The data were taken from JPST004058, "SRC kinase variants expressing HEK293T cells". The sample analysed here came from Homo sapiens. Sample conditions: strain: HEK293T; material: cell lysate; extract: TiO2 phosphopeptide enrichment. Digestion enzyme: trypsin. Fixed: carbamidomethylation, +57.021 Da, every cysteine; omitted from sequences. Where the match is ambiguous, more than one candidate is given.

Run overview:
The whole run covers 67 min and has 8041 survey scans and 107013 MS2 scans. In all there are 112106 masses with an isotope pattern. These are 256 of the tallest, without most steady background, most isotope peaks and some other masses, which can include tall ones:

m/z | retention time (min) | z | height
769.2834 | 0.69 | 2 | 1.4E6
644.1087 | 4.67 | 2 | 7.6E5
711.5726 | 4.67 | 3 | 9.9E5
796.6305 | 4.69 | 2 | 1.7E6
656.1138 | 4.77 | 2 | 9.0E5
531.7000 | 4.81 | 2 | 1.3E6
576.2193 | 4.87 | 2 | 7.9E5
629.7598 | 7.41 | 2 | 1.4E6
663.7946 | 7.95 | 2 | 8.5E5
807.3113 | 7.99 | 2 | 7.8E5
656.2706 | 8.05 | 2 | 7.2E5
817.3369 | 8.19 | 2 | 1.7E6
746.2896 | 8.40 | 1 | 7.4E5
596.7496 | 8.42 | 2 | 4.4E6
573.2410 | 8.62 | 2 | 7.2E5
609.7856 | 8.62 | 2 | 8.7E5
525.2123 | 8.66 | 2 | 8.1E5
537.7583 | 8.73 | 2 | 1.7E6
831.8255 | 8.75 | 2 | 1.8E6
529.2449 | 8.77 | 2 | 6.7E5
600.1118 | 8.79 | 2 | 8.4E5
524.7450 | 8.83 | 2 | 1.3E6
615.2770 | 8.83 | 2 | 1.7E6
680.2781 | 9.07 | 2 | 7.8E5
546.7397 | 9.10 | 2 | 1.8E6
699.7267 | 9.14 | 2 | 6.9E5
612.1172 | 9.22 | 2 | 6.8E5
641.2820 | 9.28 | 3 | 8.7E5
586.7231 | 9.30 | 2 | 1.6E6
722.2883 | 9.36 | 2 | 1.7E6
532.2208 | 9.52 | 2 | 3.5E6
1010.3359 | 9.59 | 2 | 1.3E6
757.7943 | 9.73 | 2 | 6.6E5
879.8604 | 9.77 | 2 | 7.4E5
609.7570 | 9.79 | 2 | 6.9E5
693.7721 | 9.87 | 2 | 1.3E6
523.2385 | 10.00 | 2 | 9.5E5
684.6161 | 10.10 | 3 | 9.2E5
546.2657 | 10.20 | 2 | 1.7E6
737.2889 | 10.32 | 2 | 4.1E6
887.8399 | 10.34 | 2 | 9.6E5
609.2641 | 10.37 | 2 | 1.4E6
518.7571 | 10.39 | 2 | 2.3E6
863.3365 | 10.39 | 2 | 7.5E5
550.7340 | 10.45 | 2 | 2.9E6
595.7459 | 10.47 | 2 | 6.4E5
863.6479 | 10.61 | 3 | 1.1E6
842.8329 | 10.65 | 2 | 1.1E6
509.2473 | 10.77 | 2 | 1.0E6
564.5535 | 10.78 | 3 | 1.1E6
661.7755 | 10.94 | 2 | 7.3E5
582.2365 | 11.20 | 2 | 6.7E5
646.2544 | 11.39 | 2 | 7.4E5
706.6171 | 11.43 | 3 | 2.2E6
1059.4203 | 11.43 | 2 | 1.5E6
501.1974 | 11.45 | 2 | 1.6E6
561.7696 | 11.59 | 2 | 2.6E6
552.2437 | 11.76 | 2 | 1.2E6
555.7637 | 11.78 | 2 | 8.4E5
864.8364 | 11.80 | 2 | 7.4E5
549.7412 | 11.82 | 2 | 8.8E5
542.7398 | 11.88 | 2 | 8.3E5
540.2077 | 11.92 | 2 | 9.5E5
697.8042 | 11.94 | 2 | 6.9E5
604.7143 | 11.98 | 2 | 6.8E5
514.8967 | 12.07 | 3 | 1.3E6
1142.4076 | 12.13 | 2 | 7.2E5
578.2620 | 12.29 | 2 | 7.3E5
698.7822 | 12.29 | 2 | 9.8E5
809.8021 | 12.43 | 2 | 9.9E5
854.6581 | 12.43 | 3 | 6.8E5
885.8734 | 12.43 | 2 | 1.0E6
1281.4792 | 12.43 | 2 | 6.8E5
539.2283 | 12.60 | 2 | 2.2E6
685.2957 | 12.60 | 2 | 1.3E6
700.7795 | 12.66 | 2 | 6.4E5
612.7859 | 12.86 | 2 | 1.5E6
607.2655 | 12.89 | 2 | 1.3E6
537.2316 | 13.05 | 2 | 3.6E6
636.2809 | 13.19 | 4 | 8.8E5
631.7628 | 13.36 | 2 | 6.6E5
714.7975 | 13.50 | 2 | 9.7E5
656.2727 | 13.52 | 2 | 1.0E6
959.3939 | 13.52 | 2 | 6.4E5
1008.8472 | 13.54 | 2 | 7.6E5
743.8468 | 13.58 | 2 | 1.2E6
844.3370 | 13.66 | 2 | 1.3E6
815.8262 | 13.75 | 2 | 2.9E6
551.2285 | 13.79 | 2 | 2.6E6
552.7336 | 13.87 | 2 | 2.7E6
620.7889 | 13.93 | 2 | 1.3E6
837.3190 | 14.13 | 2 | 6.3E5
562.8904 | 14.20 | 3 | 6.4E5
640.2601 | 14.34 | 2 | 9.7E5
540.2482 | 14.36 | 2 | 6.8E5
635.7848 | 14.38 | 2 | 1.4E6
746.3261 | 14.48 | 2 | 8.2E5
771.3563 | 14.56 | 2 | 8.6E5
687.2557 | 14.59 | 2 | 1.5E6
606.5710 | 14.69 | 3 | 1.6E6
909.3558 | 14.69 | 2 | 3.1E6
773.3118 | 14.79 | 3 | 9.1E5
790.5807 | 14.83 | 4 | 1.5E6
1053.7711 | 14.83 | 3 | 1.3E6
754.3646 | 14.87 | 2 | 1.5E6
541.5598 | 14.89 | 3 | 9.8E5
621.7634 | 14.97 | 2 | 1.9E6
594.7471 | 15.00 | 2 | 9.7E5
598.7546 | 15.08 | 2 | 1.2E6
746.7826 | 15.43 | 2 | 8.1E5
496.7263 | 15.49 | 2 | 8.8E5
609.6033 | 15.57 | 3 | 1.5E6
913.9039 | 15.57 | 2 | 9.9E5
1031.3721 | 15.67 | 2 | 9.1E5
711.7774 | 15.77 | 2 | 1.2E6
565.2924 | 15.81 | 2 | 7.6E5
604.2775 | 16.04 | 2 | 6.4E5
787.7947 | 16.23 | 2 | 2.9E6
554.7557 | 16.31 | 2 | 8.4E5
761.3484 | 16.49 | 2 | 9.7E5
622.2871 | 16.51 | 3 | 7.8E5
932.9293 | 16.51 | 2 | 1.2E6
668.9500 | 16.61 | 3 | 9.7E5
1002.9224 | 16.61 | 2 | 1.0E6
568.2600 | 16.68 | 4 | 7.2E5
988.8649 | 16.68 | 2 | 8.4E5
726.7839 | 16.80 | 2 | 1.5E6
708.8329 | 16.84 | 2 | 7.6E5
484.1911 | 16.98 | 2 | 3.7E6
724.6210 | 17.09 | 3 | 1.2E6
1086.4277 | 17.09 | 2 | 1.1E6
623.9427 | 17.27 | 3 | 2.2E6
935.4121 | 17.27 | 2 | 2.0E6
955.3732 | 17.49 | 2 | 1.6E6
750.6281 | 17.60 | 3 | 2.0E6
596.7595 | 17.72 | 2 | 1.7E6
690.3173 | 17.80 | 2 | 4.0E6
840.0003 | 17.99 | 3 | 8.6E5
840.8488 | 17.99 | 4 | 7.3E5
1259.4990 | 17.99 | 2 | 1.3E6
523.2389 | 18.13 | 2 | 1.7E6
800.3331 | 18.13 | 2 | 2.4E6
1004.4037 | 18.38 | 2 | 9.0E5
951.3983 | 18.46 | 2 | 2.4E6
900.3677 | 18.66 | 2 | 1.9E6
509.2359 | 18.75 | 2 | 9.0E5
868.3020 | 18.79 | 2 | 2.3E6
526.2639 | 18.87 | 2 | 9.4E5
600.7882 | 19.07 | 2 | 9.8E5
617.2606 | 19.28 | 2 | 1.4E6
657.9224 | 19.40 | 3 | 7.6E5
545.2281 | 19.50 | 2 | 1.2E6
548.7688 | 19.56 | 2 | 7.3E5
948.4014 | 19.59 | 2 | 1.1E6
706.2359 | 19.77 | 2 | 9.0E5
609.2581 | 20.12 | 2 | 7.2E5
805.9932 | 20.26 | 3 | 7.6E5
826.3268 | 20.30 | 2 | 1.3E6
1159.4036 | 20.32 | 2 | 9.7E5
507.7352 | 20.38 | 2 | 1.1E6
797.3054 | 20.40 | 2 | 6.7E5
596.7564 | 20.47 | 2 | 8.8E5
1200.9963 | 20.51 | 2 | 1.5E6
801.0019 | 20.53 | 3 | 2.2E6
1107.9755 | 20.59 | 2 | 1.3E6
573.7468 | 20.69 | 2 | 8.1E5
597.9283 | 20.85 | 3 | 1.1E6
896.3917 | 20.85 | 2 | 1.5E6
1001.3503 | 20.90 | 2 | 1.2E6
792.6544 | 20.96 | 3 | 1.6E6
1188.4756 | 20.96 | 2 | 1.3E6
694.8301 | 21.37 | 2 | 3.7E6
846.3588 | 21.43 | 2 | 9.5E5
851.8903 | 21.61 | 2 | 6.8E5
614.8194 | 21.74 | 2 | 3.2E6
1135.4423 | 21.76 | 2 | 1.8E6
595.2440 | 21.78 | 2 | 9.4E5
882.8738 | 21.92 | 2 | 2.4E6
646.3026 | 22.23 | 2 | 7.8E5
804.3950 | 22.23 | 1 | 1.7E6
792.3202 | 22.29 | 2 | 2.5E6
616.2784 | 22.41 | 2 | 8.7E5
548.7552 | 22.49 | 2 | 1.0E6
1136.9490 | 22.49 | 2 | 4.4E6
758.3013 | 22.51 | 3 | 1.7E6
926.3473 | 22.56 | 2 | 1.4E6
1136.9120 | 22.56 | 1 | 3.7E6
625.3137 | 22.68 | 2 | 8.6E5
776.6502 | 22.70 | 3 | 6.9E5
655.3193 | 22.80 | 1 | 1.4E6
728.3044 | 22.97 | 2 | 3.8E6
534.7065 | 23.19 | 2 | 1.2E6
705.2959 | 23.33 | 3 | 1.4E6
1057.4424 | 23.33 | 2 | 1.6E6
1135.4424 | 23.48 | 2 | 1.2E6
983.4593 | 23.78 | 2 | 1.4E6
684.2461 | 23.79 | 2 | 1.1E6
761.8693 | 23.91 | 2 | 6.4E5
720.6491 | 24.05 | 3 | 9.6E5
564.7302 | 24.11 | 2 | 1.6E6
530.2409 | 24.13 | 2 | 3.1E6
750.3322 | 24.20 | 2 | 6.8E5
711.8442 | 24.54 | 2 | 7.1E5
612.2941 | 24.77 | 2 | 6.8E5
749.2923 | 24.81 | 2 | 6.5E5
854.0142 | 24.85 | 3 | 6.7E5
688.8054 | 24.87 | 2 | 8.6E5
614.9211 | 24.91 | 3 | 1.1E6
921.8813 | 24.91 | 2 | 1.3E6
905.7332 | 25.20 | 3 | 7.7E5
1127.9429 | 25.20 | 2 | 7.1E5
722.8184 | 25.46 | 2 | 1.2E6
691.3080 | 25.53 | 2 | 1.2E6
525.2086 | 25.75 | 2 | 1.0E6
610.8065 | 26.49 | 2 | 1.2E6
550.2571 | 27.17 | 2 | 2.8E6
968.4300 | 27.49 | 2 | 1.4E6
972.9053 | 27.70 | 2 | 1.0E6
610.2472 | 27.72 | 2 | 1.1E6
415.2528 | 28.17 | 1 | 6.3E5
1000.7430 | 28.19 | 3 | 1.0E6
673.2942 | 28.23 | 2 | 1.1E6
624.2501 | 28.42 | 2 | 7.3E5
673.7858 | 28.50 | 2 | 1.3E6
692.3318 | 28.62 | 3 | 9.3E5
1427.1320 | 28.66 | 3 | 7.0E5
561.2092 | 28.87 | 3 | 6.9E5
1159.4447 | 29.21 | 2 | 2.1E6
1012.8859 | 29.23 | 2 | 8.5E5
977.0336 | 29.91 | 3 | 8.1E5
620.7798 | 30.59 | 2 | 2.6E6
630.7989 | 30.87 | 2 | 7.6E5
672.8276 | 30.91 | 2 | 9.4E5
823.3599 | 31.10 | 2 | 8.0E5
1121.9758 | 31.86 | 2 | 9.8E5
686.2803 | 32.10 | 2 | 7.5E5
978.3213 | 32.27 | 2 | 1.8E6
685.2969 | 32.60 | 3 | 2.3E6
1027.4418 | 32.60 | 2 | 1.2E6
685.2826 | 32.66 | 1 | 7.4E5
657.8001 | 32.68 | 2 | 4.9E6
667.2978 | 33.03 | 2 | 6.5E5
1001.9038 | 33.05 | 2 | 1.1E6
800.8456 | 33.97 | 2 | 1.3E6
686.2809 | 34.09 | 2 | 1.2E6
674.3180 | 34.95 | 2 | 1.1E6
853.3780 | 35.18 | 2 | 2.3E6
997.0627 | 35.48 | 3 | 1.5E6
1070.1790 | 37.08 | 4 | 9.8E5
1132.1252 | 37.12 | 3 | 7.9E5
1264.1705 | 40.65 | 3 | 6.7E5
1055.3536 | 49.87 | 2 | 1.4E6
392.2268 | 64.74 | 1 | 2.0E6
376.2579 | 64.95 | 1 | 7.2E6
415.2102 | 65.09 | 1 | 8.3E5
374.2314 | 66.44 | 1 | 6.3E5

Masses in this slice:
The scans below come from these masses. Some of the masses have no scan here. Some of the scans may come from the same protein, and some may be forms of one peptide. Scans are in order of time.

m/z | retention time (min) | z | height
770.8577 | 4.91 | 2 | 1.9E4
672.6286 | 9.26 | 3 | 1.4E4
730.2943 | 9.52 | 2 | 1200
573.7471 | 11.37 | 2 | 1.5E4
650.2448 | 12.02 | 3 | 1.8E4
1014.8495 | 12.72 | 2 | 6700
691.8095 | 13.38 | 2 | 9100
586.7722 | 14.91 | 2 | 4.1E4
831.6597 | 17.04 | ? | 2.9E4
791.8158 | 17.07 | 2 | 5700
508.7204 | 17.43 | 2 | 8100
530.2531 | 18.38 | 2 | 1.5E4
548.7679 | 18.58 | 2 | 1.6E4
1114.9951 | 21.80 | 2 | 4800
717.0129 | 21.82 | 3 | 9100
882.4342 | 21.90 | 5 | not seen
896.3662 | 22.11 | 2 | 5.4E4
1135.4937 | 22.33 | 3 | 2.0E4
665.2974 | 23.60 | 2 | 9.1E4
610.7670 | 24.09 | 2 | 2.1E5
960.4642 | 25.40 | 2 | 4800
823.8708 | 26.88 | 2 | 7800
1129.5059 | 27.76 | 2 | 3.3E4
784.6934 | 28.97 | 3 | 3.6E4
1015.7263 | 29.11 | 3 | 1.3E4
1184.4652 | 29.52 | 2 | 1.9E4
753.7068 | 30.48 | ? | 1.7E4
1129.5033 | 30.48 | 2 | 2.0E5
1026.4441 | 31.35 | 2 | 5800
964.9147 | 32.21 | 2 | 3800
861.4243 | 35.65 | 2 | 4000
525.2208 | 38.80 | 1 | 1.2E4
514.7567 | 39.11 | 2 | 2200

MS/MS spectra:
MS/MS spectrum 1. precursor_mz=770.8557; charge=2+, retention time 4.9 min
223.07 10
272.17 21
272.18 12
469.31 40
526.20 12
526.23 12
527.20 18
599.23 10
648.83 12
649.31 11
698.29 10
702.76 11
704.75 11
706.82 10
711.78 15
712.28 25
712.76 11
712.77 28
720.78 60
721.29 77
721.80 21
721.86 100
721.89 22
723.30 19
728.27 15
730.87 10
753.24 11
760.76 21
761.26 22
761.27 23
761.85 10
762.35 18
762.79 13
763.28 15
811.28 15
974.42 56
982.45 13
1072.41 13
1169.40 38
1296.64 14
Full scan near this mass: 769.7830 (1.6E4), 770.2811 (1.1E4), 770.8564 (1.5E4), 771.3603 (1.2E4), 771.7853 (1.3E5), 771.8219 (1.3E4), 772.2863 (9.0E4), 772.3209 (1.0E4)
Ion assignments: y4 = 469.31, y9 = 982.45, b10 = 1072.41, b10-98 = 974.42, b13-98 = 1296.64, prec-98^2+ = 721.86, prec-18^2+ = 761.85, prec-17^2+ = 762.35
Best candidate: RASEDTTSGS[Phospho]PPKK
Match confidence: toss-up
Lower-ranked matches: RASEDT[Phospho]TSGSPPKK - long shot; RASEDTTS[Phospho]GSPPKK - long shot
The site of the modification is ambiguous.
Source protein: Apoptosis inhibitor 5 (API5, Q9BZZ5), if the peptide is right

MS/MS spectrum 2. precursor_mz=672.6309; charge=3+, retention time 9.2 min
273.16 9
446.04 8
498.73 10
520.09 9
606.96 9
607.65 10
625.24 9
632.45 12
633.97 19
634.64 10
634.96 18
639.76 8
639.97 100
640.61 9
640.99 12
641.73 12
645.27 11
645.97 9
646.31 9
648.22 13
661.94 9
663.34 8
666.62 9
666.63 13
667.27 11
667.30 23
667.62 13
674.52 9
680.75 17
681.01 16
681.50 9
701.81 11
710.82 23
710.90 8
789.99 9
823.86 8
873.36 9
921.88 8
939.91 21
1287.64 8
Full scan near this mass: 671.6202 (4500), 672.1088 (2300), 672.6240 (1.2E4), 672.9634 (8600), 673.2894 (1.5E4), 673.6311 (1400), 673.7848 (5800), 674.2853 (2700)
Ion assignments: y15^2+ = 939.91, b12-98^2+ = 710.82, b14-98^2+ = 823.86, prec-98^3+ = 639.97, prec-18^3+ = 666.63
Best candidate: HTTENKPHS[Phospho]PKT[Phospho]PEPR
Match confidence: toss-up
Lower-ranked matches: TSSTSSTVSSSSYSSSSGSSR - long shot; HT[Phospho]TENKPHS[Phospho]PKTPEPR - long shot
Source protein: Protein PMS2CL (PMS2CL, Q68D20) (or a close relative), if the peptide is right

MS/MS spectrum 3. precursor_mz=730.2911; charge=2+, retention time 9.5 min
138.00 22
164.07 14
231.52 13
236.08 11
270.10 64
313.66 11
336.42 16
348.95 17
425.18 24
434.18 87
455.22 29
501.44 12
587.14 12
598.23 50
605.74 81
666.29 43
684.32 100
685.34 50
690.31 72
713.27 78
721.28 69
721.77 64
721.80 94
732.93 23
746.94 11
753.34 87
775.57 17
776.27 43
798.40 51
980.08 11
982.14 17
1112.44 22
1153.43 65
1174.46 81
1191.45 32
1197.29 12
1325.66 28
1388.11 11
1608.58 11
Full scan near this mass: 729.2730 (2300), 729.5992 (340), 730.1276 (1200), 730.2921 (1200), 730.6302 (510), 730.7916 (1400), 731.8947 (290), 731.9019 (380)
Ion assignments: no ion series assigned
Best candidate: no peptide assigned

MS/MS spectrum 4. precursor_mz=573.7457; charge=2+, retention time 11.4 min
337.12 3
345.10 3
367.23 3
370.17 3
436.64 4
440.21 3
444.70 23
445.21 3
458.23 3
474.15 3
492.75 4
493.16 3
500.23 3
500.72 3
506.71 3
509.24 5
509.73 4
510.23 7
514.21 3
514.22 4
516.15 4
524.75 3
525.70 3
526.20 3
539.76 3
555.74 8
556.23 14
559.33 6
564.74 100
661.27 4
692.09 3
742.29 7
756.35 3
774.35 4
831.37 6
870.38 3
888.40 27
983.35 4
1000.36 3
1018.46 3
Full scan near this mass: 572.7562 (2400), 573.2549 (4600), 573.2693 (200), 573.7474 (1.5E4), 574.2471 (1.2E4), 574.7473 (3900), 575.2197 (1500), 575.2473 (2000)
Ion assignments: y4 = 661.27, y5 +L = 774.35, y6 +G = 831.37, y7 +G = 888.40, y7^2+ = 444.70, b8 = 1000.36, y5-18 = 756.35, y7-18 = 870.38, y8-17^2+ = 500.72, b8-17 = 983.35, prec-98^2+ = 524.75, prec-18^2+ = 564.74
Best candidate: EEGGLY[Phospho]RDK
Match confidence: near certain
Lower-ranked matches: none close
Source protein: Protein misato homolog 1 (MSTO1, Q9BUK6)

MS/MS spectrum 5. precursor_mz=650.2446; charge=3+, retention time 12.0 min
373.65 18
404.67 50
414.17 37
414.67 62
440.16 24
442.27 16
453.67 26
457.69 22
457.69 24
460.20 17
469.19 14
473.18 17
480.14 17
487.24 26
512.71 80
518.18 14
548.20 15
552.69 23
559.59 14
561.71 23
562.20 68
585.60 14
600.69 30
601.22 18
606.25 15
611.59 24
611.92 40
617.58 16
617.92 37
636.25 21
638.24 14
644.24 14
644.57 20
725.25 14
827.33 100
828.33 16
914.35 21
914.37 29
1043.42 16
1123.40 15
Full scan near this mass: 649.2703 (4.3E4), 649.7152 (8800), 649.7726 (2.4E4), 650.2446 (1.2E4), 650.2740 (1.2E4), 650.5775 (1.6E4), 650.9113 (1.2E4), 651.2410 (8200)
Ion assignments: y4 = 487.24, y6 +PY[Phospho] = 827.33, y6^2+ = 414.17, y7 +S = 914.37, y7^2+ = 457.69, y8 +E = 1043.42, b6^2+ = 373.65, b7^2+ +C = 453.67, b8^2+ +E = 518.18, b9^2+ +S = 561.71, y11-18^2+ = 725.25, b7-98^2+ = 404.67, b8-98^2+ = 469.19, b9-98^2+ = 512.71, b9-18^2+ = 552.69, b10-18^2+ = 601.22, prec-98^3+ = 617.58, prec-18^3+ = 644.24, prec-17^3+ = 644.57
Best candidate: HKSES[Phospho]PCESPY[Phospho]PNEK
Match confidence: likely
Lower-ranked matches: HKS[Phospho]ESPCESPY[Phospho]PNEK - long shot
The site of the modification is ambiguous.
Source protein: THO complex subunit 2 (THOC2, Q8NI27)

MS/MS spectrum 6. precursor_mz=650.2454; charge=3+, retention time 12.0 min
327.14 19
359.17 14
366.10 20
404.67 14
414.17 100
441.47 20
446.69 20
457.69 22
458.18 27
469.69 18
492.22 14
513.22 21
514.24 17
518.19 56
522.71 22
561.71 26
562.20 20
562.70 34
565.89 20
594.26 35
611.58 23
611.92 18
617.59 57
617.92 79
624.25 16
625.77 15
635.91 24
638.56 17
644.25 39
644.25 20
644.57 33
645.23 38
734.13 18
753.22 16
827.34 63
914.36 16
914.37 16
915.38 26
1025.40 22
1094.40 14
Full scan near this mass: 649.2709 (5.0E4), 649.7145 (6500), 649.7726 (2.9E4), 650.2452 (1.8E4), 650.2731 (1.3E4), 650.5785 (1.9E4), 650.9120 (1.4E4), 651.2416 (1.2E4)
Ion assignments: y6 = 827.34, y6^2+ = 414.17, y7 +S = 914.37, y7^2+ = 457.69, b8^2+ = 518.19, y8-18 = 1025.40, b7-98^2+ = 404.67, prec-98^3+ = 617.59, prec-18^3+ = 644.25, prec-17^3+ = 644.57, prec-98^3+ iso1 = 617.92
Best candidate: HKSES[Phospho]PCESPY[Phospho]PNEK
Match confidence: toss-up
Lower-ranked matches: HKS[Phospho]ESPCESPY[Phospho]PNEK - long shot
The site of the modification is ambiguous.
Source protein: THO complex subunit 2 (THOC2, Q8NI27), if the peptide is right

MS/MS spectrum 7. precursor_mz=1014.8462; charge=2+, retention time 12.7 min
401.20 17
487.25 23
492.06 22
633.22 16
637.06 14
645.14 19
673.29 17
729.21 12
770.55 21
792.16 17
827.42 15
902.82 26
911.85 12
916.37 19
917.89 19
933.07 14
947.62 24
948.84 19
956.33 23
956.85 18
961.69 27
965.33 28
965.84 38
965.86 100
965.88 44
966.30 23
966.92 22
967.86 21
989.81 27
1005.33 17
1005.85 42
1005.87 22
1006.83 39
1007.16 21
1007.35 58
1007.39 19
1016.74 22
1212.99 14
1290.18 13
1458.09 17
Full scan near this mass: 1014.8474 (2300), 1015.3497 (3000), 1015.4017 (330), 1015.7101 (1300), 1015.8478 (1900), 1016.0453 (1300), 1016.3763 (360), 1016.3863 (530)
Ion assignments: y4 = 487.25, b5 = 729.21, prec-98^2+ = 965.86, prec-18^2+ = 1005.85
Best candidate: HKS[Phospho]ES[Phospho]PCES[Phospho]PYPNEK
Match confidence: long shot
Lower-ranked matches: HKS[Phospho]ES[Phospho]PCESPY[Phospho]PNEK - long shot
The site of the modification is ambiguous.
Source protein: THO complex subunit 2 (THOC2, Q8NI27), if the peptide is right

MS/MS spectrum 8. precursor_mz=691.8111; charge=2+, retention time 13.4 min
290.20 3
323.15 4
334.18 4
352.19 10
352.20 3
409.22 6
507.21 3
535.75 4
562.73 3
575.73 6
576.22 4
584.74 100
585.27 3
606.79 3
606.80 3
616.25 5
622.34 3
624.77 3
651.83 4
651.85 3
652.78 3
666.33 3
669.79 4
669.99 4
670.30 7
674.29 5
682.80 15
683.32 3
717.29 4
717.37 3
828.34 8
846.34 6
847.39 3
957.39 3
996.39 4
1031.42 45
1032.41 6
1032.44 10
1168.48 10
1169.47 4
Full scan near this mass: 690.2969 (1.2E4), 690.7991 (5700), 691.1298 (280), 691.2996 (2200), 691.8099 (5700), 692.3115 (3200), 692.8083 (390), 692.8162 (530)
Ion assignments: y4 = 616.25, y5 +T = 717.29, y6 +E = 846.34, y8 +GQ = 1031.42, y9 +H = 1168.48, y9^2+ = 584.74, b3 +TLH = 352.19, b4 +G = 409.22, b6 +QE = 666.33, y6-18 = 828.34, y7-17 = 957.39, y8-18^2+ = 507.21, y9-18^2+ = 575.73, y9-17^2+ = 576.22, b3-18 = 334.18, prec-18^2+ = 682.80
Best candidate: TLHGQETY[Phospho]TPR
Match confidence: near certain
Lower-ranked matches: none close
Source protein: Protein misato homolog 1 (MSTO1, Q9BUK6)

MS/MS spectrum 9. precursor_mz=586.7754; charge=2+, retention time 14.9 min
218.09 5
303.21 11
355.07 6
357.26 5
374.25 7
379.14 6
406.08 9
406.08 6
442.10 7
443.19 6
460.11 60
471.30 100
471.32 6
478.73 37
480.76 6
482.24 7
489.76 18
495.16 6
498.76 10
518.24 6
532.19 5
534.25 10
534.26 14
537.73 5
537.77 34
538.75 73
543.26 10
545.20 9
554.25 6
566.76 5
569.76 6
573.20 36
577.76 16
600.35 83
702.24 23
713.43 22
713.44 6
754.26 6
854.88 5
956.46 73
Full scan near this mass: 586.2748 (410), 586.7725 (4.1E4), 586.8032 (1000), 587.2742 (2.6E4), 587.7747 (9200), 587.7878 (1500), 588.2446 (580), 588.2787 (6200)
Ion assignments: y2 +KR = 303.21, y3 +A = 374.25, y4 +P = 471.30, y5 +E = 600.35, y6 +I = 713.43, y7 +Y[Phospho] = 956.46, y7^2+ = 478.73, y8^2+ +E = 543.26, b3 +SEY[Phospho] = 460.11, b4 +I = 573.20, b5 +E = 702.24, y8-18^2+ = 534.25, b3-18 = 442.10, a4 = 545.20, prec-98^2+ = 537.77, prec-18^2+ = 577.76
Best candidate: SEY[Phospho]IEPAKR
Match confidence: near certain
Lower-ranked matches: none close
Source protein: Protein virilizer homolog (VIRMA, Q69YN4)

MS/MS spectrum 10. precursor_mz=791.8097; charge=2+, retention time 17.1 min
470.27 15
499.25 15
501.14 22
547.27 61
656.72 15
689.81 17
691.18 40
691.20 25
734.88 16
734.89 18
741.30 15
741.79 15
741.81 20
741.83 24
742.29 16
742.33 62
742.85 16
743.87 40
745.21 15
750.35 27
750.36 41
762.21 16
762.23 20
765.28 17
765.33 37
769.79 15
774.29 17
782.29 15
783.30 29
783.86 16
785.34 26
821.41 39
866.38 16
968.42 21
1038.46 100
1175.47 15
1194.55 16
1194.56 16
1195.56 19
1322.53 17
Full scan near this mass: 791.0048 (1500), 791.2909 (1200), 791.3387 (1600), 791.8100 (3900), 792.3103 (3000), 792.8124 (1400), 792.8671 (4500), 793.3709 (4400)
Ion assignments: y7 = 750.36, y8 +A = 821.41, y13^2+ = 741.30, b5 = 691.18, b6 +A = 762.21, prec-17^2+ = 783.30
Best candidate: TCDY[Phospho]AAADSSSLNK
Match confidence: likely
Lower-ranked matches: T[Phospho]CDYAAADSSSLNK - long shot
The site of the modification is ambiguous.
Source protein: Zinc finger protein 64 (ZFP64, Q9NTW7)

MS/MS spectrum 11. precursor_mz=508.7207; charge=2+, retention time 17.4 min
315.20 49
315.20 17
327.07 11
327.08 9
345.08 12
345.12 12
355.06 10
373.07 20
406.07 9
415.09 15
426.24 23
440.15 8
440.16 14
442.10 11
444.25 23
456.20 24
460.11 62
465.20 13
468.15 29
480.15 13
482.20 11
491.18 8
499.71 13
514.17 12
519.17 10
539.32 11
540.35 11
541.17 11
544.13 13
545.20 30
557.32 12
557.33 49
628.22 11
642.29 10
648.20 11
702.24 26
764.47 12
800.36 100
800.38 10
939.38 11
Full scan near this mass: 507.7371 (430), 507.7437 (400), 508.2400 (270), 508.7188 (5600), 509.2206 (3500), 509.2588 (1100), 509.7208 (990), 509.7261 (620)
Compared with scan 9, this peptide measures about 156.11 Da lighter. The peaks in common include scan 9's b3 and b5. Shifted by that mass, divided by the ion's charge: scan 9's y4 to 315.20 (y3 here), y5 to 444.25 (y4 here), y6 to 557.33 (y5 here), y7 to 800.36 (y6 here), y8^2+ to 465.20 (y7^2+ here).
Ion assignments: y3 +PAK = 315.20, y4 +E = 444.25, y5 +I = 557.33, y6 +Y[Phospho] = 800.36, y7^2+ +E = 465.20, b3 +SEY[Phospho] = 460.11, b5 +IE = 702.24, y4-18 = 426.24, y5-18 = 539.32, y7-18^2+ = 456.20, b3-18 = 442.10, prec-18^2+ = 499.71
Best candidate: SEY[Phospho]IEPAK
Match confidence: near certain
Lower-ranked matches: none close
Source protein: Protein virilizer homolog (VIRMA, Q69YN4)

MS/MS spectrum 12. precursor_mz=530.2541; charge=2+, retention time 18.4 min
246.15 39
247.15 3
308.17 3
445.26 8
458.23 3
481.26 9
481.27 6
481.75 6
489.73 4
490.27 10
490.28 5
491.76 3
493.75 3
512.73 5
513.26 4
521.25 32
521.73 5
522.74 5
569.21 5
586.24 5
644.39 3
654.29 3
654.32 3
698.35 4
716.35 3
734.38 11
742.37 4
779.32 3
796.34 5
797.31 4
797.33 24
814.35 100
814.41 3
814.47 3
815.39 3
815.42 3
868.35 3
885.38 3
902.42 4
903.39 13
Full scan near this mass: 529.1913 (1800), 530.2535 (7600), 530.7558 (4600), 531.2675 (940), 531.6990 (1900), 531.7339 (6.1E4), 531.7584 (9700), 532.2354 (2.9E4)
Ion assignments: y2 +AR = 246.15, y7 = 903.39, b4 = 586.24, b6 +ID = 814.35, b7 +A = 885.38, b4-17 = 569.21, b6-18 = 796.34, b6-17 = 797.33, b7-17 = 868.35, prec-98^2+ = 481.26, prec-18^2+ = 521.25, prec-17^2+ = 521.73
Best candidate: RSVY[Phospho]IDAR
Match confidence: near certain
Lower-ranked matches: none close
Source protein: Zinc finger CCCH domain-containing protein 15 (ZC3H15, Q8WU90)

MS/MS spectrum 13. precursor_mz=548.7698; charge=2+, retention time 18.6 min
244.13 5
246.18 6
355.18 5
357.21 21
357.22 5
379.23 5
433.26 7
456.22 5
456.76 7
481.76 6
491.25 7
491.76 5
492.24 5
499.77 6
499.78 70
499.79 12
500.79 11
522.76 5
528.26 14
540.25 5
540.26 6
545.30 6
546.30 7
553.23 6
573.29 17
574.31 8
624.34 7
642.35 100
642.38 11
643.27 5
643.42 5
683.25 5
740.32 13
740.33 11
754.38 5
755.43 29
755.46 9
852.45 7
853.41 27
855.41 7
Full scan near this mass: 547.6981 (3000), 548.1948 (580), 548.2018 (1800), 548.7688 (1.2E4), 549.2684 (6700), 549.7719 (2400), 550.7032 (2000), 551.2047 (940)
Ion assignments: y2 +VK = 246.18, y5 +S[Phospho]TE = 643.27, y6 +P = 740.32, y7 +L = 853.41, y8^2+ +K = 491.25, b2 +DK = 244.13, b3 +L = 357.21, y5-98 = 545.30, y6-98 = 642.35, y7-98 = 755.43, b6-98 = 624.34, b8-98 = 852.45, prec-98^2+ = 499.78, prec-17^2+ = 540.25
Best candidate: DKLPS[Phospho]TEVK
Match confidence: likely
Lower-ranked matches: DKLPST[Phospho]EVK - long shot
The site of the modification is ambiguous.
Source protein: Isoform 4 of Nuclear factor NF-kappa-B p100 subunit (NFKB2, Q00653-4)

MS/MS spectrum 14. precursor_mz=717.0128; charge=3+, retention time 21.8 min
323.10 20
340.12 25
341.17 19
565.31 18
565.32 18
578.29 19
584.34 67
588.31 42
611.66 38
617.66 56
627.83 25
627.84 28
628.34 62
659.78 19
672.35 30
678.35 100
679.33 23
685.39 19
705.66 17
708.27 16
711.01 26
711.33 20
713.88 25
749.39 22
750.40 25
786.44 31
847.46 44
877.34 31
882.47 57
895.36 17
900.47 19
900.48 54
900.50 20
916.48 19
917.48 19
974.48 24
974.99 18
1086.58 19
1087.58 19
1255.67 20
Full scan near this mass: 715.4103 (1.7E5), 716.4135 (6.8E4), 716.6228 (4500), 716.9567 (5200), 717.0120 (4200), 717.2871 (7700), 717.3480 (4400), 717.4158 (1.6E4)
Ion assignments: y5 = 584.34, y6 +T = 685.39, y7 +T = 786.44, y8 +N = 900.48, y10 +SV = 1086.58, y12^2+ +PA = 627.84, y14^2+ +AT = 713.88, y15^2+ +A = 749.39, y17^2+ +PV = 847.46, y19^2+ +SS[Phospho] = 974.48, b9 = 895.36, y8-18 = 882.47, b9-18 = 877.34, prec-18^3+ = 711.01, prec-17^3+ = 711.33, y10 iso1 = 1087.58
Best candidate: NSSS[Phospho]PVAATPASVNTTPDKPK
Match confidence: likely
Lower-ranked matches: NSS[Phospho]SPVAATPASVNTTPDKPK - long shot
The site of the modification is ambiguous.
Source protein: Transcription factor HES-1 (HES1, Q14469)

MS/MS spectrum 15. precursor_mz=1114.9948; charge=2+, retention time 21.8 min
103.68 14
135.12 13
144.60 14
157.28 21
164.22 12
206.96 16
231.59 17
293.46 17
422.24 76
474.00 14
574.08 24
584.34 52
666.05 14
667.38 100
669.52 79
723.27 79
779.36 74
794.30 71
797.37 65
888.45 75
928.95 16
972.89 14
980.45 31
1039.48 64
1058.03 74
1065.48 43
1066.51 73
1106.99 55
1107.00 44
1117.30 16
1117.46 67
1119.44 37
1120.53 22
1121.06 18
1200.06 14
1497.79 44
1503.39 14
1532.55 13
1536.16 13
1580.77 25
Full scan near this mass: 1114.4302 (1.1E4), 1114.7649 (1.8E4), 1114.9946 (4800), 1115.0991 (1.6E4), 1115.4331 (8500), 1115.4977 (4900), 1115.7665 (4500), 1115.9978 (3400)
Ion assignments: y5 = 584.34, y8 +NTT[Phospho] = 980.45, b7 = 723.27, b8 +A = 794.30, y6-98 = 667.38, b9-98 = 797.37
Best candidate: NSSS[Phospho]PVAATPASVNTT[Phospho]PDKPK
Match confidence: long shot
Lower-ranked matches: NSS[Phospho]SPVAATPASVNTT[Phospho]PDKPK - long shot; NS[Phospho]SSPVAATPASVNTT[Phospho]PDKPK - long shot; NSSSPVAATPAS[Phospho]VNTT[Phospho]PDKPK - long shot
The site of the modification is ambiguous.
Source protein: Transcription factor HES-1 (HES1, Q14469), if the peptide is right

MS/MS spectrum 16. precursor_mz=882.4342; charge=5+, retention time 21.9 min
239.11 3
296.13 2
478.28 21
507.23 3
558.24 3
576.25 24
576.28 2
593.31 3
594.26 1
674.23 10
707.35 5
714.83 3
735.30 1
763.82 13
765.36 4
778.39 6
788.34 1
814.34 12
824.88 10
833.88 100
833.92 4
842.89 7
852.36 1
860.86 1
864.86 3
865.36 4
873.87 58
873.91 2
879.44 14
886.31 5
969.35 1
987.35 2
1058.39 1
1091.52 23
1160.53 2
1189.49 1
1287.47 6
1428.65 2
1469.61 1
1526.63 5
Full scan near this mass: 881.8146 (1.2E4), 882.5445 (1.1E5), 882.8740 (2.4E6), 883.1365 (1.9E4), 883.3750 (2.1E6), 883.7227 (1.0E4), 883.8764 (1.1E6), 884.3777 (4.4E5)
Ion assignments: no ion series assigned
Best candidate: unassigned

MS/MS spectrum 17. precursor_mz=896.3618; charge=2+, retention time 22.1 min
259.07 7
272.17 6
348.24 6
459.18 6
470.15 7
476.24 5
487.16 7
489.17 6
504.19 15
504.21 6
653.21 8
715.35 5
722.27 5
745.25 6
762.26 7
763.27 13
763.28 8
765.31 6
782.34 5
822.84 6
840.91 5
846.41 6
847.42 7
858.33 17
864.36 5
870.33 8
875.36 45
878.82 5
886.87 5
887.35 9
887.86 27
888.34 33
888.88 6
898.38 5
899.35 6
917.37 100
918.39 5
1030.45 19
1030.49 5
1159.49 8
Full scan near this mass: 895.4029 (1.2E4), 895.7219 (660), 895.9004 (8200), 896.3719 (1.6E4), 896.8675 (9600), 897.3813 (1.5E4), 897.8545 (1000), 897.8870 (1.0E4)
Ion assignments: y4 = 476.24, y7 +PTY[Phospho] = 917.37, y7^2+ = 459.18, y8 +L = 1030.45, y9 +E = 1159.49, y13^2+ = 822.84, b4 = 504.19, b7 +EEL = 875.36, y7-18 = 899.35, b2-17 = 259.07, b4-17 = 487.16, b6-17 = 745.25, b7-17 = 858.33, prec-64^2+ = 864.36, prec-18^2+ = 887.35, prec-17^2+ = 887.86
Best candidate: M[Oxidation]QNNEELPTY[Phospho]EEAK
Match confidence: very likely
Lower-ranked matches: none close
Source protein: Angiomotin (AMOT, Q4VCS5)

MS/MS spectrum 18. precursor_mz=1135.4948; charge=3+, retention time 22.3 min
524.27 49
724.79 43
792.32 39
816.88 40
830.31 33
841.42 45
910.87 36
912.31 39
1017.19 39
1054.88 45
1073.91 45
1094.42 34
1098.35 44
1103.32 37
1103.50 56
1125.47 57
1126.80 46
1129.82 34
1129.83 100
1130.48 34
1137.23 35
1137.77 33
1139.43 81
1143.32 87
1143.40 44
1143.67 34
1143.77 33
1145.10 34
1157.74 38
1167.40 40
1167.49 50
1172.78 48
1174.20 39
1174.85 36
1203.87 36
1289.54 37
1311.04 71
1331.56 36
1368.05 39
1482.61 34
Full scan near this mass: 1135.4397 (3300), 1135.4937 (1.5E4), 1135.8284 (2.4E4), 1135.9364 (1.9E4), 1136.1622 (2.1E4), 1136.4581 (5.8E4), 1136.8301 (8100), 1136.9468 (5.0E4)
Ion assignments: y27^2+ = 1311.04, y28^2+ +N = 1368.05, b9 = 841.42, y7-17 = 792.32, b6-18 = 524.27, b28-18^2+ = 1289.54, prec-17^3+ = 1129.82
Best candidate: NAVASVQNGPGGGPSSSSIGSASKSDES[Phospho]STEETDK
Match confidence: long shot
Lower-ranked matches: NAVASVQNGPGGGPSSSSIGSASKSDESS[Phospho]TEETDK - long shot; NAVASVQNGPGGGPSSSSIGSASKS[Phospho]DESSTEETDK - long shot
The site of the modification is ambiguous.
Source protein: THO complex subunit 2 (THOC2, Q8NI27), if the peptide is right

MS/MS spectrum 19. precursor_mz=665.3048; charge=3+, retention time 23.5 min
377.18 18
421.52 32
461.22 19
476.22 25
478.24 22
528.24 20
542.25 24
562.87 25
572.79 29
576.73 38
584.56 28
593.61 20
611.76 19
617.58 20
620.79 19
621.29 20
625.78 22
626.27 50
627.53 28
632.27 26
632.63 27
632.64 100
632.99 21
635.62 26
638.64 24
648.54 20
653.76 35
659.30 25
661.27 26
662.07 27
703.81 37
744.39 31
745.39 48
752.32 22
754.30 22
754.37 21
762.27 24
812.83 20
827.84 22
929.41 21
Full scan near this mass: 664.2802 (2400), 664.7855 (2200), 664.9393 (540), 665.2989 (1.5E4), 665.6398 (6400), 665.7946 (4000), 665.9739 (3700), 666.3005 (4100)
Ion assignments: y7 = 744.39, y13^2+ = 703.81, b7-98 = 754.37, prec-98^3+ = 632.64, prec-18^3+ = 659.30
Best candidate: HLEHAPS[Phospho]PSDVSNAPEVK
Match confidence: long shot
Lower-ranked matches: HLEHAPSPS[Phospho]DVSNAPEVK - long shot
The site of the modification is ambiguous.
Source protein: Lysine-specific demethylase 3A (KDM3A, Q9Y4C1), if the peptide is right

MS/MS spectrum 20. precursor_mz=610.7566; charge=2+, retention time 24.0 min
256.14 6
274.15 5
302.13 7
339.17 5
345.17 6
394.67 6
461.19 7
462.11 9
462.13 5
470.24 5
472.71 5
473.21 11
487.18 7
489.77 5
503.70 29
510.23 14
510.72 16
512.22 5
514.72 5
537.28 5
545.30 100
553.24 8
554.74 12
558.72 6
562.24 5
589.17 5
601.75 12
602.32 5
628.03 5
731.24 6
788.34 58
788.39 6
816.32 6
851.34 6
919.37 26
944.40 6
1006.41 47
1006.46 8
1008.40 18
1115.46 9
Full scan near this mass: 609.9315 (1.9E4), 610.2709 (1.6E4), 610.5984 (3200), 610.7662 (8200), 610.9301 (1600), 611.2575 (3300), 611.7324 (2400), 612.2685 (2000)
Ion assignments: y5 = 545.30, y6 +Y[Phospho] = 788.34, y7 +M = 919.37, y8 +S = 1006.41, y8^2+ = 503.70, y9^2+ +V = 553.24, b3 +DVS = 302.13, prec-18^2+ = 601.75, int. SMY[Phospho] = 462.11
Best candidate: DVSMY[Phospho]PSSVR
Match confidence: near certain
Lower-ranked matches: none close
Source protein: Homeobox protein CDX-2 (CDX2, Q99626)

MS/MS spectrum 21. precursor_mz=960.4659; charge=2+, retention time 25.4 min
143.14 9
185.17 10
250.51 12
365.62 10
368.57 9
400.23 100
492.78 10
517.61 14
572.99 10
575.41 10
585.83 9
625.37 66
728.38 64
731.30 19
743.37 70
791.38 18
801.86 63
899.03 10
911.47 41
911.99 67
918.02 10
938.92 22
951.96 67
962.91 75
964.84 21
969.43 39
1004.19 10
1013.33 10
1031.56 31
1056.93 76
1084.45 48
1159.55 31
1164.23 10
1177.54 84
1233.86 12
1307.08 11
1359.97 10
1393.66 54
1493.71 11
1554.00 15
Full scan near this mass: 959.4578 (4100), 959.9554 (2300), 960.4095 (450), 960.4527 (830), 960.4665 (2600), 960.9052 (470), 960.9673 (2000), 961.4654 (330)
Ion assignments: y3 +PQR = 400.23, y10 = 1177.54, y13 +TSQ = 1493.71, b8 = 743.37, y10-18 = 1159.55, prec-98^2+ = 911.47, prec-17^2+ = 951.96
Best candidate: LAGGQTSQPTTPLTS[Phospho]PQR
Match confidence: toss-up
Lower-ranked matches: LAGGQTSQPTT[Phospho]PLTSPQR - long shot
The site of the modification is ambiguous.
Source protein: Ubiquitin conjugation factor E4 B (UBE4B, O95155), if the peptide is right

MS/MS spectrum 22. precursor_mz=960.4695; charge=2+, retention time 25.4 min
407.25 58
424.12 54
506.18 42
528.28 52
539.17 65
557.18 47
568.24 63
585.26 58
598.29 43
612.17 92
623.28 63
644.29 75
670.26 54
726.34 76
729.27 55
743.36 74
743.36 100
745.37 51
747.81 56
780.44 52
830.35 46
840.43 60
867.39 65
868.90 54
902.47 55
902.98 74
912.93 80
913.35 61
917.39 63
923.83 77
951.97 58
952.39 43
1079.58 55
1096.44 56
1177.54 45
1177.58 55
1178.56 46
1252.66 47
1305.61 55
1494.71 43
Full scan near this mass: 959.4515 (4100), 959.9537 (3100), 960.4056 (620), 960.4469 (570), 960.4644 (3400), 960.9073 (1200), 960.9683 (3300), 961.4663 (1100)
Ion assignments: y10 = 1177.58, y11 +Q = 1305.61, b6 = 528.28, b8 +SQ = 743.36, b9 +P = 840.43, b13 = 1252.66, y7-98 = 780.44, y10-98 = 1079.58, b7-17 = 598.29, b8-17 = 726.34
Best candidate: LAGGQTSQPTTPLTS[Phospho]PQR
Match confidence: likely
Lower-ranked matches: LAGGQTSQPTTPLT[Phospho]SPQR - long shot
The site of the modification is ambiguous.
Source protein: Ubiquitin conjugation factor E4 B (UBE4B, O95155)

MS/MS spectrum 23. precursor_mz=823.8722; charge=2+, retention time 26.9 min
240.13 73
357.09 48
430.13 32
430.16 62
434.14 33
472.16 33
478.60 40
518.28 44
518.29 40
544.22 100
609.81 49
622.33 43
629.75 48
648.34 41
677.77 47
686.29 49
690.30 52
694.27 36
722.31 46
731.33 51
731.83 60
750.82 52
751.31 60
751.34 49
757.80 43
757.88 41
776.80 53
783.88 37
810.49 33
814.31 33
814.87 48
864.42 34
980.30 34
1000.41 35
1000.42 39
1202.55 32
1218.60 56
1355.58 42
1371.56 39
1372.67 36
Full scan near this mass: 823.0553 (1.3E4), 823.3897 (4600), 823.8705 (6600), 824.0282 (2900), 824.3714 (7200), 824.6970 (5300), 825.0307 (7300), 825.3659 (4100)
Ion assignments: y4 = 518.28, b3 +SVY[Phospho] = 430.13, b8 = 1000.41, b10^2+ +EE = 629.75, b11 +L = 1371.56, b11^2+ = 686.29, b12^2+ +E = 750.82, y11-17^2+ = 722.31, prec-18^2+ = 814.87
Best candidate: SVY[Phospho]IDARDEELEK
Match confidence: likely
Lower-ranked matches: S[Phospho]VYIDARDEELEK - long shot
The site of the modification is ambiguous.
Source protein: Zinc finger CCCH domain-containing protein 15 (ZC3H15, Q8WU90)

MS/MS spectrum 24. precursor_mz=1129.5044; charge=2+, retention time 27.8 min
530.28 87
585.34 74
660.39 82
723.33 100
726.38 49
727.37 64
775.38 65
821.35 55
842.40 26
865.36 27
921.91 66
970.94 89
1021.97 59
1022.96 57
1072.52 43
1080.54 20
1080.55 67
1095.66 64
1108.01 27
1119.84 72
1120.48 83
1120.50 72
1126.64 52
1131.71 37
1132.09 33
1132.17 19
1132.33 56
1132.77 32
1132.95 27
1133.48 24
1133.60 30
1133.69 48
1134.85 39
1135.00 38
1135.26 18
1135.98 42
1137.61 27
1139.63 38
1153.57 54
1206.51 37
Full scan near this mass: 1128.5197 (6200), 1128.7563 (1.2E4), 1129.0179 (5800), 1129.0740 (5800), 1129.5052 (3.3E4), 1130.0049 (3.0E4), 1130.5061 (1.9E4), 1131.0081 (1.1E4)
Ion assignments: y7 = 775.38, y14^2+ = 821.35, y17^2+ +VIS = 970.94, b5 = 530.28, prec-98^2+ = 1080.54, prec-18^2+ = 1120.50
Best candidate: DTTVISHS[Phospho]PNTSYDTALEAR
Match confidence: toss-up
Lower-ranked matches: DTTVISHSPNTSY[Phospho]DTALEAR - long shot
The site of the modification is ambiguous.
Source protein: Angiomotin (AMOT, Q4VCS5), if the peptide is right

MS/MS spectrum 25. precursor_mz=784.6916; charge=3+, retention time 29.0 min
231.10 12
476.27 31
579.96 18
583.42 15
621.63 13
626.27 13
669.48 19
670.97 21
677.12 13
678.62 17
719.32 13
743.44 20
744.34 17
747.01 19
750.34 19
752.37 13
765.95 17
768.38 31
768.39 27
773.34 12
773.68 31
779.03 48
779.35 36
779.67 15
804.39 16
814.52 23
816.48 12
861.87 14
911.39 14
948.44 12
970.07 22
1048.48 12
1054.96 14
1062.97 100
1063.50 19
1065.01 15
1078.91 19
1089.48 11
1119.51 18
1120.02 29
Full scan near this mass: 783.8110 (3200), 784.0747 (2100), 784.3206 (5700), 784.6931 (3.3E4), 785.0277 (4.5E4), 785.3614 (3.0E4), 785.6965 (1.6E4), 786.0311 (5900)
Ion assignments: y7 = 743.44, y9^2+ +HA = 476.27, y19^2+ = 1062.97, y20^2+ +I = 1119.51, b15^2+ = 861.87, b16^2+ +V = 911.39, b20^2+ = 1089.48, prec-17^3+ = 779.03
Best candidate: NIDDGTSDRPY[Phospho]SHALVAGIDR
Match confidence: very likely
Lower-ranked matches: none close
Source protein: Large ribosomal subunit protein eL27 (RPL27, P61353)

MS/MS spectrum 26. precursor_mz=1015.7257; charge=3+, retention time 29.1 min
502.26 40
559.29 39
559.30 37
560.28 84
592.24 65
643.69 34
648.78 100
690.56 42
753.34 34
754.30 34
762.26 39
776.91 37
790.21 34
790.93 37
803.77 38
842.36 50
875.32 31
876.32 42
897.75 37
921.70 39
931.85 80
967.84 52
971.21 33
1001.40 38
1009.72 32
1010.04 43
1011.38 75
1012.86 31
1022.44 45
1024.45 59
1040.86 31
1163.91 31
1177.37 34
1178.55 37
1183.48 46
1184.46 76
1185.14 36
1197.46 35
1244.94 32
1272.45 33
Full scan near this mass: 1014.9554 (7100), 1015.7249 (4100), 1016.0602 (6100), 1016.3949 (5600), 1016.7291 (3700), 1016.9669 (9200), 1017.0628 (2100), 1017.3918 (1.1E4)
Ion assignments: y4 = 502.26, y5 +G = 559.29, y10 = 1183.48, y10^2+ = 592.24, y11^2+ +I = 648.78, y14^2+ +CNL = 842.36, b11 = 1177.37, b16^2+ = 875.32, b17^2+ +I = 931.85, b23^2+ = 1272.45, y13-18^2+ = 753.34, prec-18^3+ = 1009.72, prec-17^3+ = 1010.04
Best candidate: DKDDDGGEDDDANCNLICGDEYGPETR
Match confidence: toss-up
Lower-ranked matches: none close
Source protein: ATP-dependent RNA helicase A (DHX9, Q08211), if the peptide is right

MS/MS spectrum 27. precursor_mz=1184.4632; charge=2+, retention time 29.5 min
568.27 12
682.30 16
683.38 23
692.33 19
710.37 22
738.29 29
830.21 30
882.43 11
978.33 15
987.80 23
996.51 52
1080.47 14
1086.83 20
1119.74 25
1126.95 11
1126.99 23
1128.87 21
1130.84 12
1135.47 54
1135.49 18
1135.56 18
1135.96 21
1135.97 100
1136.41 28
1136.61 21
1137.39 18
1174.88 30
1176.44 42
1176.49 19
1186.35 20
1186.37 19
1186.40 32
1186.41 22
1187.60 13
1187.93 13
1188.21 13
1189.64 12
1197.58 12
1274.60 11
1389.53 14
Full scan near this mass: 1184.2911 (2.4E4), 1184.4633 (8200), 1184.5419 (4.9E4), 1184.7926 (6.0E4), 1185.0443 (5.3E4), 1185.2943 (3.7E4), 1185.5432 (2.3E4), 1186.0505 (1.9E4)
Ion assignments: y5 = 682.30, y7 +SL = 882.43, y10 +SDI = 1197.58, b14-98^2+ = 738.29, prec-98^2+ = 1135.47
Best candidate: RTGS[Phospho]NIS[Phospho]GAS[Phospho]SDISLDEQYK
Match confidence: long shot
Lower-ranked matches: RTGSNIS[Phospho]GAS[Phospho]S[Phospho]DISLDEQYK - long shot; RTGS[Phospho]NISGAS[Phospho]S[Phospho]DISLDEQYK - long shot; RT[Phospho]GSNIS[Phospho]GAS[Phospho]SDISLDEQYK - long shot
The site of the modification is ambiguous.
Source protein: Oxysterol-binding protein 1 (OSBP, P22059), if the peptide is right

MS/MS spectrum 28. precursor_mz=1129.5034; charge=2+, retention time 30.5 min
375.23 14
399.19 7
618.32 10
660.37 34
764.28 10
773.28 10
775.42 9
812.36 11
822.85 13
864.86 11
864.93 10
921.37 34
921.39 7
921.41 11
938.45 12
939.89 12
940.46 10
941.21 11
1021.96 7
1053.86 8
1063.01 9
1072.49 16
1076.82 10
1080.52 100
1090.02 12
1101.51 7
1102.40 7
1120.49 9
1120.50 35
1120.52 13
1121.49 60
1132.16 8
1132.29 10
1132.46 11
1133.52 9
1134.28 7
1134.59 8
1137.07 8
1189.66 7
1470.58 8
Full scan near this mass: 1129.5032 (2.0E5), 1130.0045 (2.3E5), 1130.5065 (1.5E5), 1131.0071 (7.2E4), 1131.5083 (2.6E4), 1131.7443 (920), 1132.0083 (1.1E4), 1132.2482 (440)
Ion assignments: y6 = 660.37, y8 +YD = 938.45, y15^2+ = 864.86, y16^2+ +I = 921.41, b8 = 921.37, b10 +PN = 1132.46, b4-18 = 399.19, prec-98^2+ = 1080.52, prec-18^2+ = 1120.50
Best candidate: DTTVISHS[Phospho]PNTSYDTALEAR
Match confidence: likely
Lower-ranked matches: DTTVIS[Phospho]HSPNTSYDTALEAR - long shot
The site of the modification is ambiguous.
Source protein: Angiomotin (AMOT, Q4VCS5)

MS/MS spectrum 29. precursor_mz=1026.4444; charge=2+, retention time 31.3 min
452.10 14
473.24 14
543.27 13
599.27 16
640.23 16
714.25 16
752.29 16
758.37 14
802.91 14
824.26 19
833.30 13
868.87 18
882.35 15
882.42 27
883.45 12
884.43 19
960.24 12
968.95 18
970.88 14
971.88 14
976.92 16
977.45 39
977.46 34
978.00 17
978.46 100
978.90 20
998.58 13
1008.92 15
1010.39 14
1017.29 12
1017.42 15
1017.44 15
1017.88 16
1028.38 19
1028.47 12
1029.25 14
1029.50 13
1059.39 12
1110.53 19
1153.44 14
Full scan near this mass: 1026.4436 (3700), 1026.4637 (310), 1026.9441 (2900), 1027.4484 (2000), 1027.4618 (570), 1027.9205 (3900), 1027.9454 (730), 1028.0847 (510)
Ion assignments: y7 = 882.42, y9 +DI = 1110.53, b5 = 473.24, b6 +S[Phospho] = 640.23, b12-17 = 1153.44, prec-98^2+ = 977.46, prec-18^2+ = 1017.44
Best candidate: TGSNIS[Phospho]GASSDISLDEQYK
Match confidence: long shot
Lower-ranked matches: TGSNISGASS[Phospho]DISLDEQYK - long shot; TGSNISGAS[Phospho]SDISLDEQYK - long shot
The site of the modification is ambiguous.
Source protein: Oxysterol-binding protein 1 (OSBP, P22059)

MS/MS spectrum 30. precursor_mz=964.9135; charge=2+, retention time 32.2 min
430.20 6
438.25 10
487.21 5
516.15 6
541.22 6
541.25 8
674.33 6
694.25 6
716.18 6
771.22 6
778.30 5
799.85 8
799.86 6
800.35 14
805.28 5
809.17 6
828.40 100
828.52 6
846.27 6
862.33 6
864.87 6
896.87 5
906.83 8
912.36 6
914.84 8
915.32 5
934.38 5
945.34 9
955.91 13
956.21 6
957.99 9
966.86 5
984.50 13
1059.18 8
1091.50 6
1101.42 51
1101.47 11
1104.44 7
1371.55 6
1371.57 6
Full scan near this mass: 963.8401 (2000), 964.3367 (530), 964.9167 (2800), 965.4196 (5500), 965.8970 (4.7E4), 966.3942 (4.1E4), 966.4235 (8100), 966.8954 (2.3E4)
Ion assignments: y5 = 674.33, y7 +PG = 828.40, y9 +GV = 984.50, y12 +SGY[Phospho] = 1371.57, y15^2+ +VGA = 799.85, b4 = 430.20, b5 +G = 487.21, b9 = 945.34, b11 +GV = 1101.42, b6-17 = 541.22, prec-18^2+ = 955.91, y15^2+ iso1 = 800.35
Best candidate: NSEVGASGY[Phospho]GVPGPTWDR
Match confidence: likely
Lower-ranked matches: NSEVGAS[Phospho]GYGVPGPTWDR - long shot
The site of the modification is ambiguous.
Source protein: ATP-dependent RNA helicase A (DHX9, Q08211)

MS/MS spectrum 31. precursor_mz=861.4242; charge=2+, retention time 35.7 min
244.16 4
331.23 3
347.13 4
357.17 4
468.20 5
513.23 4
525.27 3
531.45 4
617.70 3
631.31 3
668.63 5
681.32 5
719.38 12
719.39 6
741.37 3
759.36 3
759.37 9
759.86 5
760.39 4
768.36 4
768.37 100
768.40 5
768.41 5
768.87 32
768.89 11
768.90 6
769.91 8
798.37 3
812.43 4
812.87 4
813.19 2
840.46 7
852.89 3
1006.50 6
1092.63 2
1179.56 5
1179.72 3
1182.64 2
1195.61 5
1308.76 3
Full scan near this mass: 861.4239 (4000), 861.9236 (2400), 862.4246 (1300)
Ion assignments: y11 = 1179.56, y15^2+ = 768.37, y12-98 = 1182.64, y15-98^2+ = 719.38, y15-18^2+ = 759.37, y15-17^2+ = 759.86, b6-18 = 525.27, prec-98^2+ = 812.43
Best candidate: SVPGTTSSPLVGDIS[Phospho]PK
Match confidence: toss-up
Lower-ranked matches: SVPGTTSS[Phospho]PLVGDISPK - long shot
The site of the modification is ambiguous.
Source protein: Sex comb on midleg-like protein 2 (SCML2, Q9UQR0), if the peptide is right

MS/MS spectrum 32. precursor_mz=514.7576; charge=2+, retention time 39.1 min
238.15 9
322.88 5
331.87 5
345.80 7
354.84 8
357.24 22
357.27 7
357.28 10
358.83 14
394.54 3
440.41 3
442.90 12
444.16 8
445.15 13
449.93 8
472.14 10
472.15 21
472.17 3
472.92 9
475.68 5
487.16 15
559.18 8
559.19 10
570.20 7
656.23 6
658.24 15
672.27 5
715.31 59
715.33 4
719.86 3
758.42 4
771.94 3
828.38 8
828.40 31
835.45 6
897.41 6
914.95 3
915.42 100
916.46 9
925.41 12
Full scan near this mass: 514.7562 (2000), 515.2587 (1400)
Ion assignments: y3 +PLK = 357.24, y5 +Y[Phospho]D = 715.31, y6 +I = 828.38, y7 +S = 915.42, b5 = 672.27, y7-18 = 897.41, int. SIY[Phospho] = 444.16, int. IY[Phospho]D = 472.15, int. SIY[Phospho]D = 559.18
Best candidate: ISIY[Phospho]DPLK
Match confidence: near certain
Lower-ranked matches: none close
Source protein: Bromodomain and PHD finger-containing protein 3 (BRPF3, Q9ULD4)

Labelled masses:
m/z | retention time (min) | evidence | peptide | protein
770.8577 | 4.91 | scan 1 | RASEDTTSGS[Phospho]PPKK (only a guess) | API5, if the peptide is right
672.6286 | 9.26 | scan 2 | HTTENKPHS[Phospho]PKT[Phospho]PEPR (uncertain) | PMS2CL (or a close relative), if the peptide is right
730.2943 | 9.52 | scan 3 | not assigned | -
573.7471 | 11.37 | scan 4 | EEGGLY[Phospho]RDK | MSTO1
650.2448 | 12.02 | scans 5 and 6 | HKSES[Phospho]PCESPY[Phospho]PNEK (site uncertain) | THOC2
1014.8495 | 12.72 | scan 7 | HKS[Phospho]ES[Phospho]PCES[Phospho]PYPNEK (only a guess) | THOC2, if the peptide is right
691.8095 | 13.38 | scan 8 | TLHGQETY[Phospho]TPR | MSTO1
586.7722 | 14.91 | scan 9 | SEY[Phospho]IEPAKR | VIRMA
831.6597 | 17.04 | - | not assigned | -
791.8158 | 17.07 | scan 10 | TCDY[Phospho]AAADSSSLNK (site uncertain) | ZFP64
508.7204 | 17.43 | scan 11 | SEY[Phospho]IEPAK | VIRMA
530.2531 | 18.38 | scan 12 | RSVY[Phospho]IDAR | ZC3H15
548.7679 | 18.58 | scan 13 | DKLPS[Phospho]TEVK (site uncertain) | NFKB2
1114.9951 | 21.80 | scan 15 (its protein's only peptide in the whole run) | NSSS[Phospho]PVAATPASVNTT[Phospho]PDKPK (only a guess) | HES1, if the peptide is right (rests on one peptide)
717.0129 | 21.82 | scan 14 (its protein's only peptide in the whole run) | NSSS[Phospho]PVAATPASVNTTPDKPK (site uncertain) | HES1 (rests on one peptide)
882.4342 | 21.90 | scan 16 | not assigned | -
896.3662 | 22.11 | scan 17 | M[Oxidation]QNNEELPTY[Phospho]EEAK | AMOT
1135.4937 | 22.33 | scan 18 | NAVASVQNGPGGGPSSSSIGSASKSDES[Phospho]STEETDK (only a guess) | THOC2, if the peptide is right
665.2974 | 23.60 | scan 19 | HLEHAPS[Phospho]PSDVSNAPEVK (only a guess) | KDM3A, if the peptide is right
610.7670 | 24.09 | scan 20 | DVSMY[Phospho]PSSVR | CDX2
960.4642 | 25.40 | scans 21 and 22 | LAGGQTSQPTTPLTS[Phospho]PQR (site uncertain) | UBE4B
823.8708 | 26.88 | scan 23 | SVY[Phospho]IDARDEELEK (site uncertain) | ZC3H15
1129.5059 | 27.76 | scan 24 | DTTVISHS[Phospho]PNTSYDTALEAR (only a guess) | AMOT, if the peptide is right
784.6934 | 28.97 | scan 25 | NIDDGTSDRPY[Phospho]SHALVAGIDR | RPL27
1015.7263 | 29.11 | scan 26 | DKDDDGGEDDDANCNLICGDEYGPETR (uncertain) | DHX9, if the peptide is right
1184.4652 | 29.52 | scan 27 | RTGS[Phospho]NIS[Phospho]GAS[Phospho]SDISLDEQYK (only a guess) | OSBP, if the peptide is right
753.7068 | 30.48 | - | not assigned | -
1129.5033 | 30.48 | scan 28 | DTTVISHS[Phospho]PNTSYDTALEAR (site uncertain) | AMOT
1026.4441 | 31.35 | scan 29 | TGSNIS[Phospho]GASSDISLDEQYK (site uncertain) | OSBP
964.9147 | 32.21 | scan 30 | NSEVGASGY[Phospho]GVPGPTWDR (site uncertain) | DHX9
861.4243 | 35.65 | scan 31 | SVPGTTSSPLVGDIS[Phospho]PK (only a guess) | SCML2, if the peptide is right
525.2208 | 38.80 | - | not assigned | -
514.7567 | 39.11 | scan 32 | ISIY[Phospho]DPLK | BRPF3

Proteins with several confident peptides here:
- Scans 4 and 8: 2 peptides of Protein misato homolog 1 (MSTO1, Q9BUK6). These scans cover residues 56-66 and 81-89 of its 570 residues.
- Scans 9 and 11: 2 peptides of Protein virilizer homolog (VIRMA, Q69YN4). These scans cover residues 1606-1614 of its 1812 residues.
- Scans 12 and 23: 2 peptides of Zinc finger CCCH domain-containing protein 15 (ZC3H15, Q8WU90). These scans cover residues 134-147 of its 426 residues.
- Scans 17 and 28: 2 peptides of Angiomotin (AMOT, Q4VCS5). These scans cover residues 100-113 and 707-726 of its 1084 residues. Scan 24 may belong here too.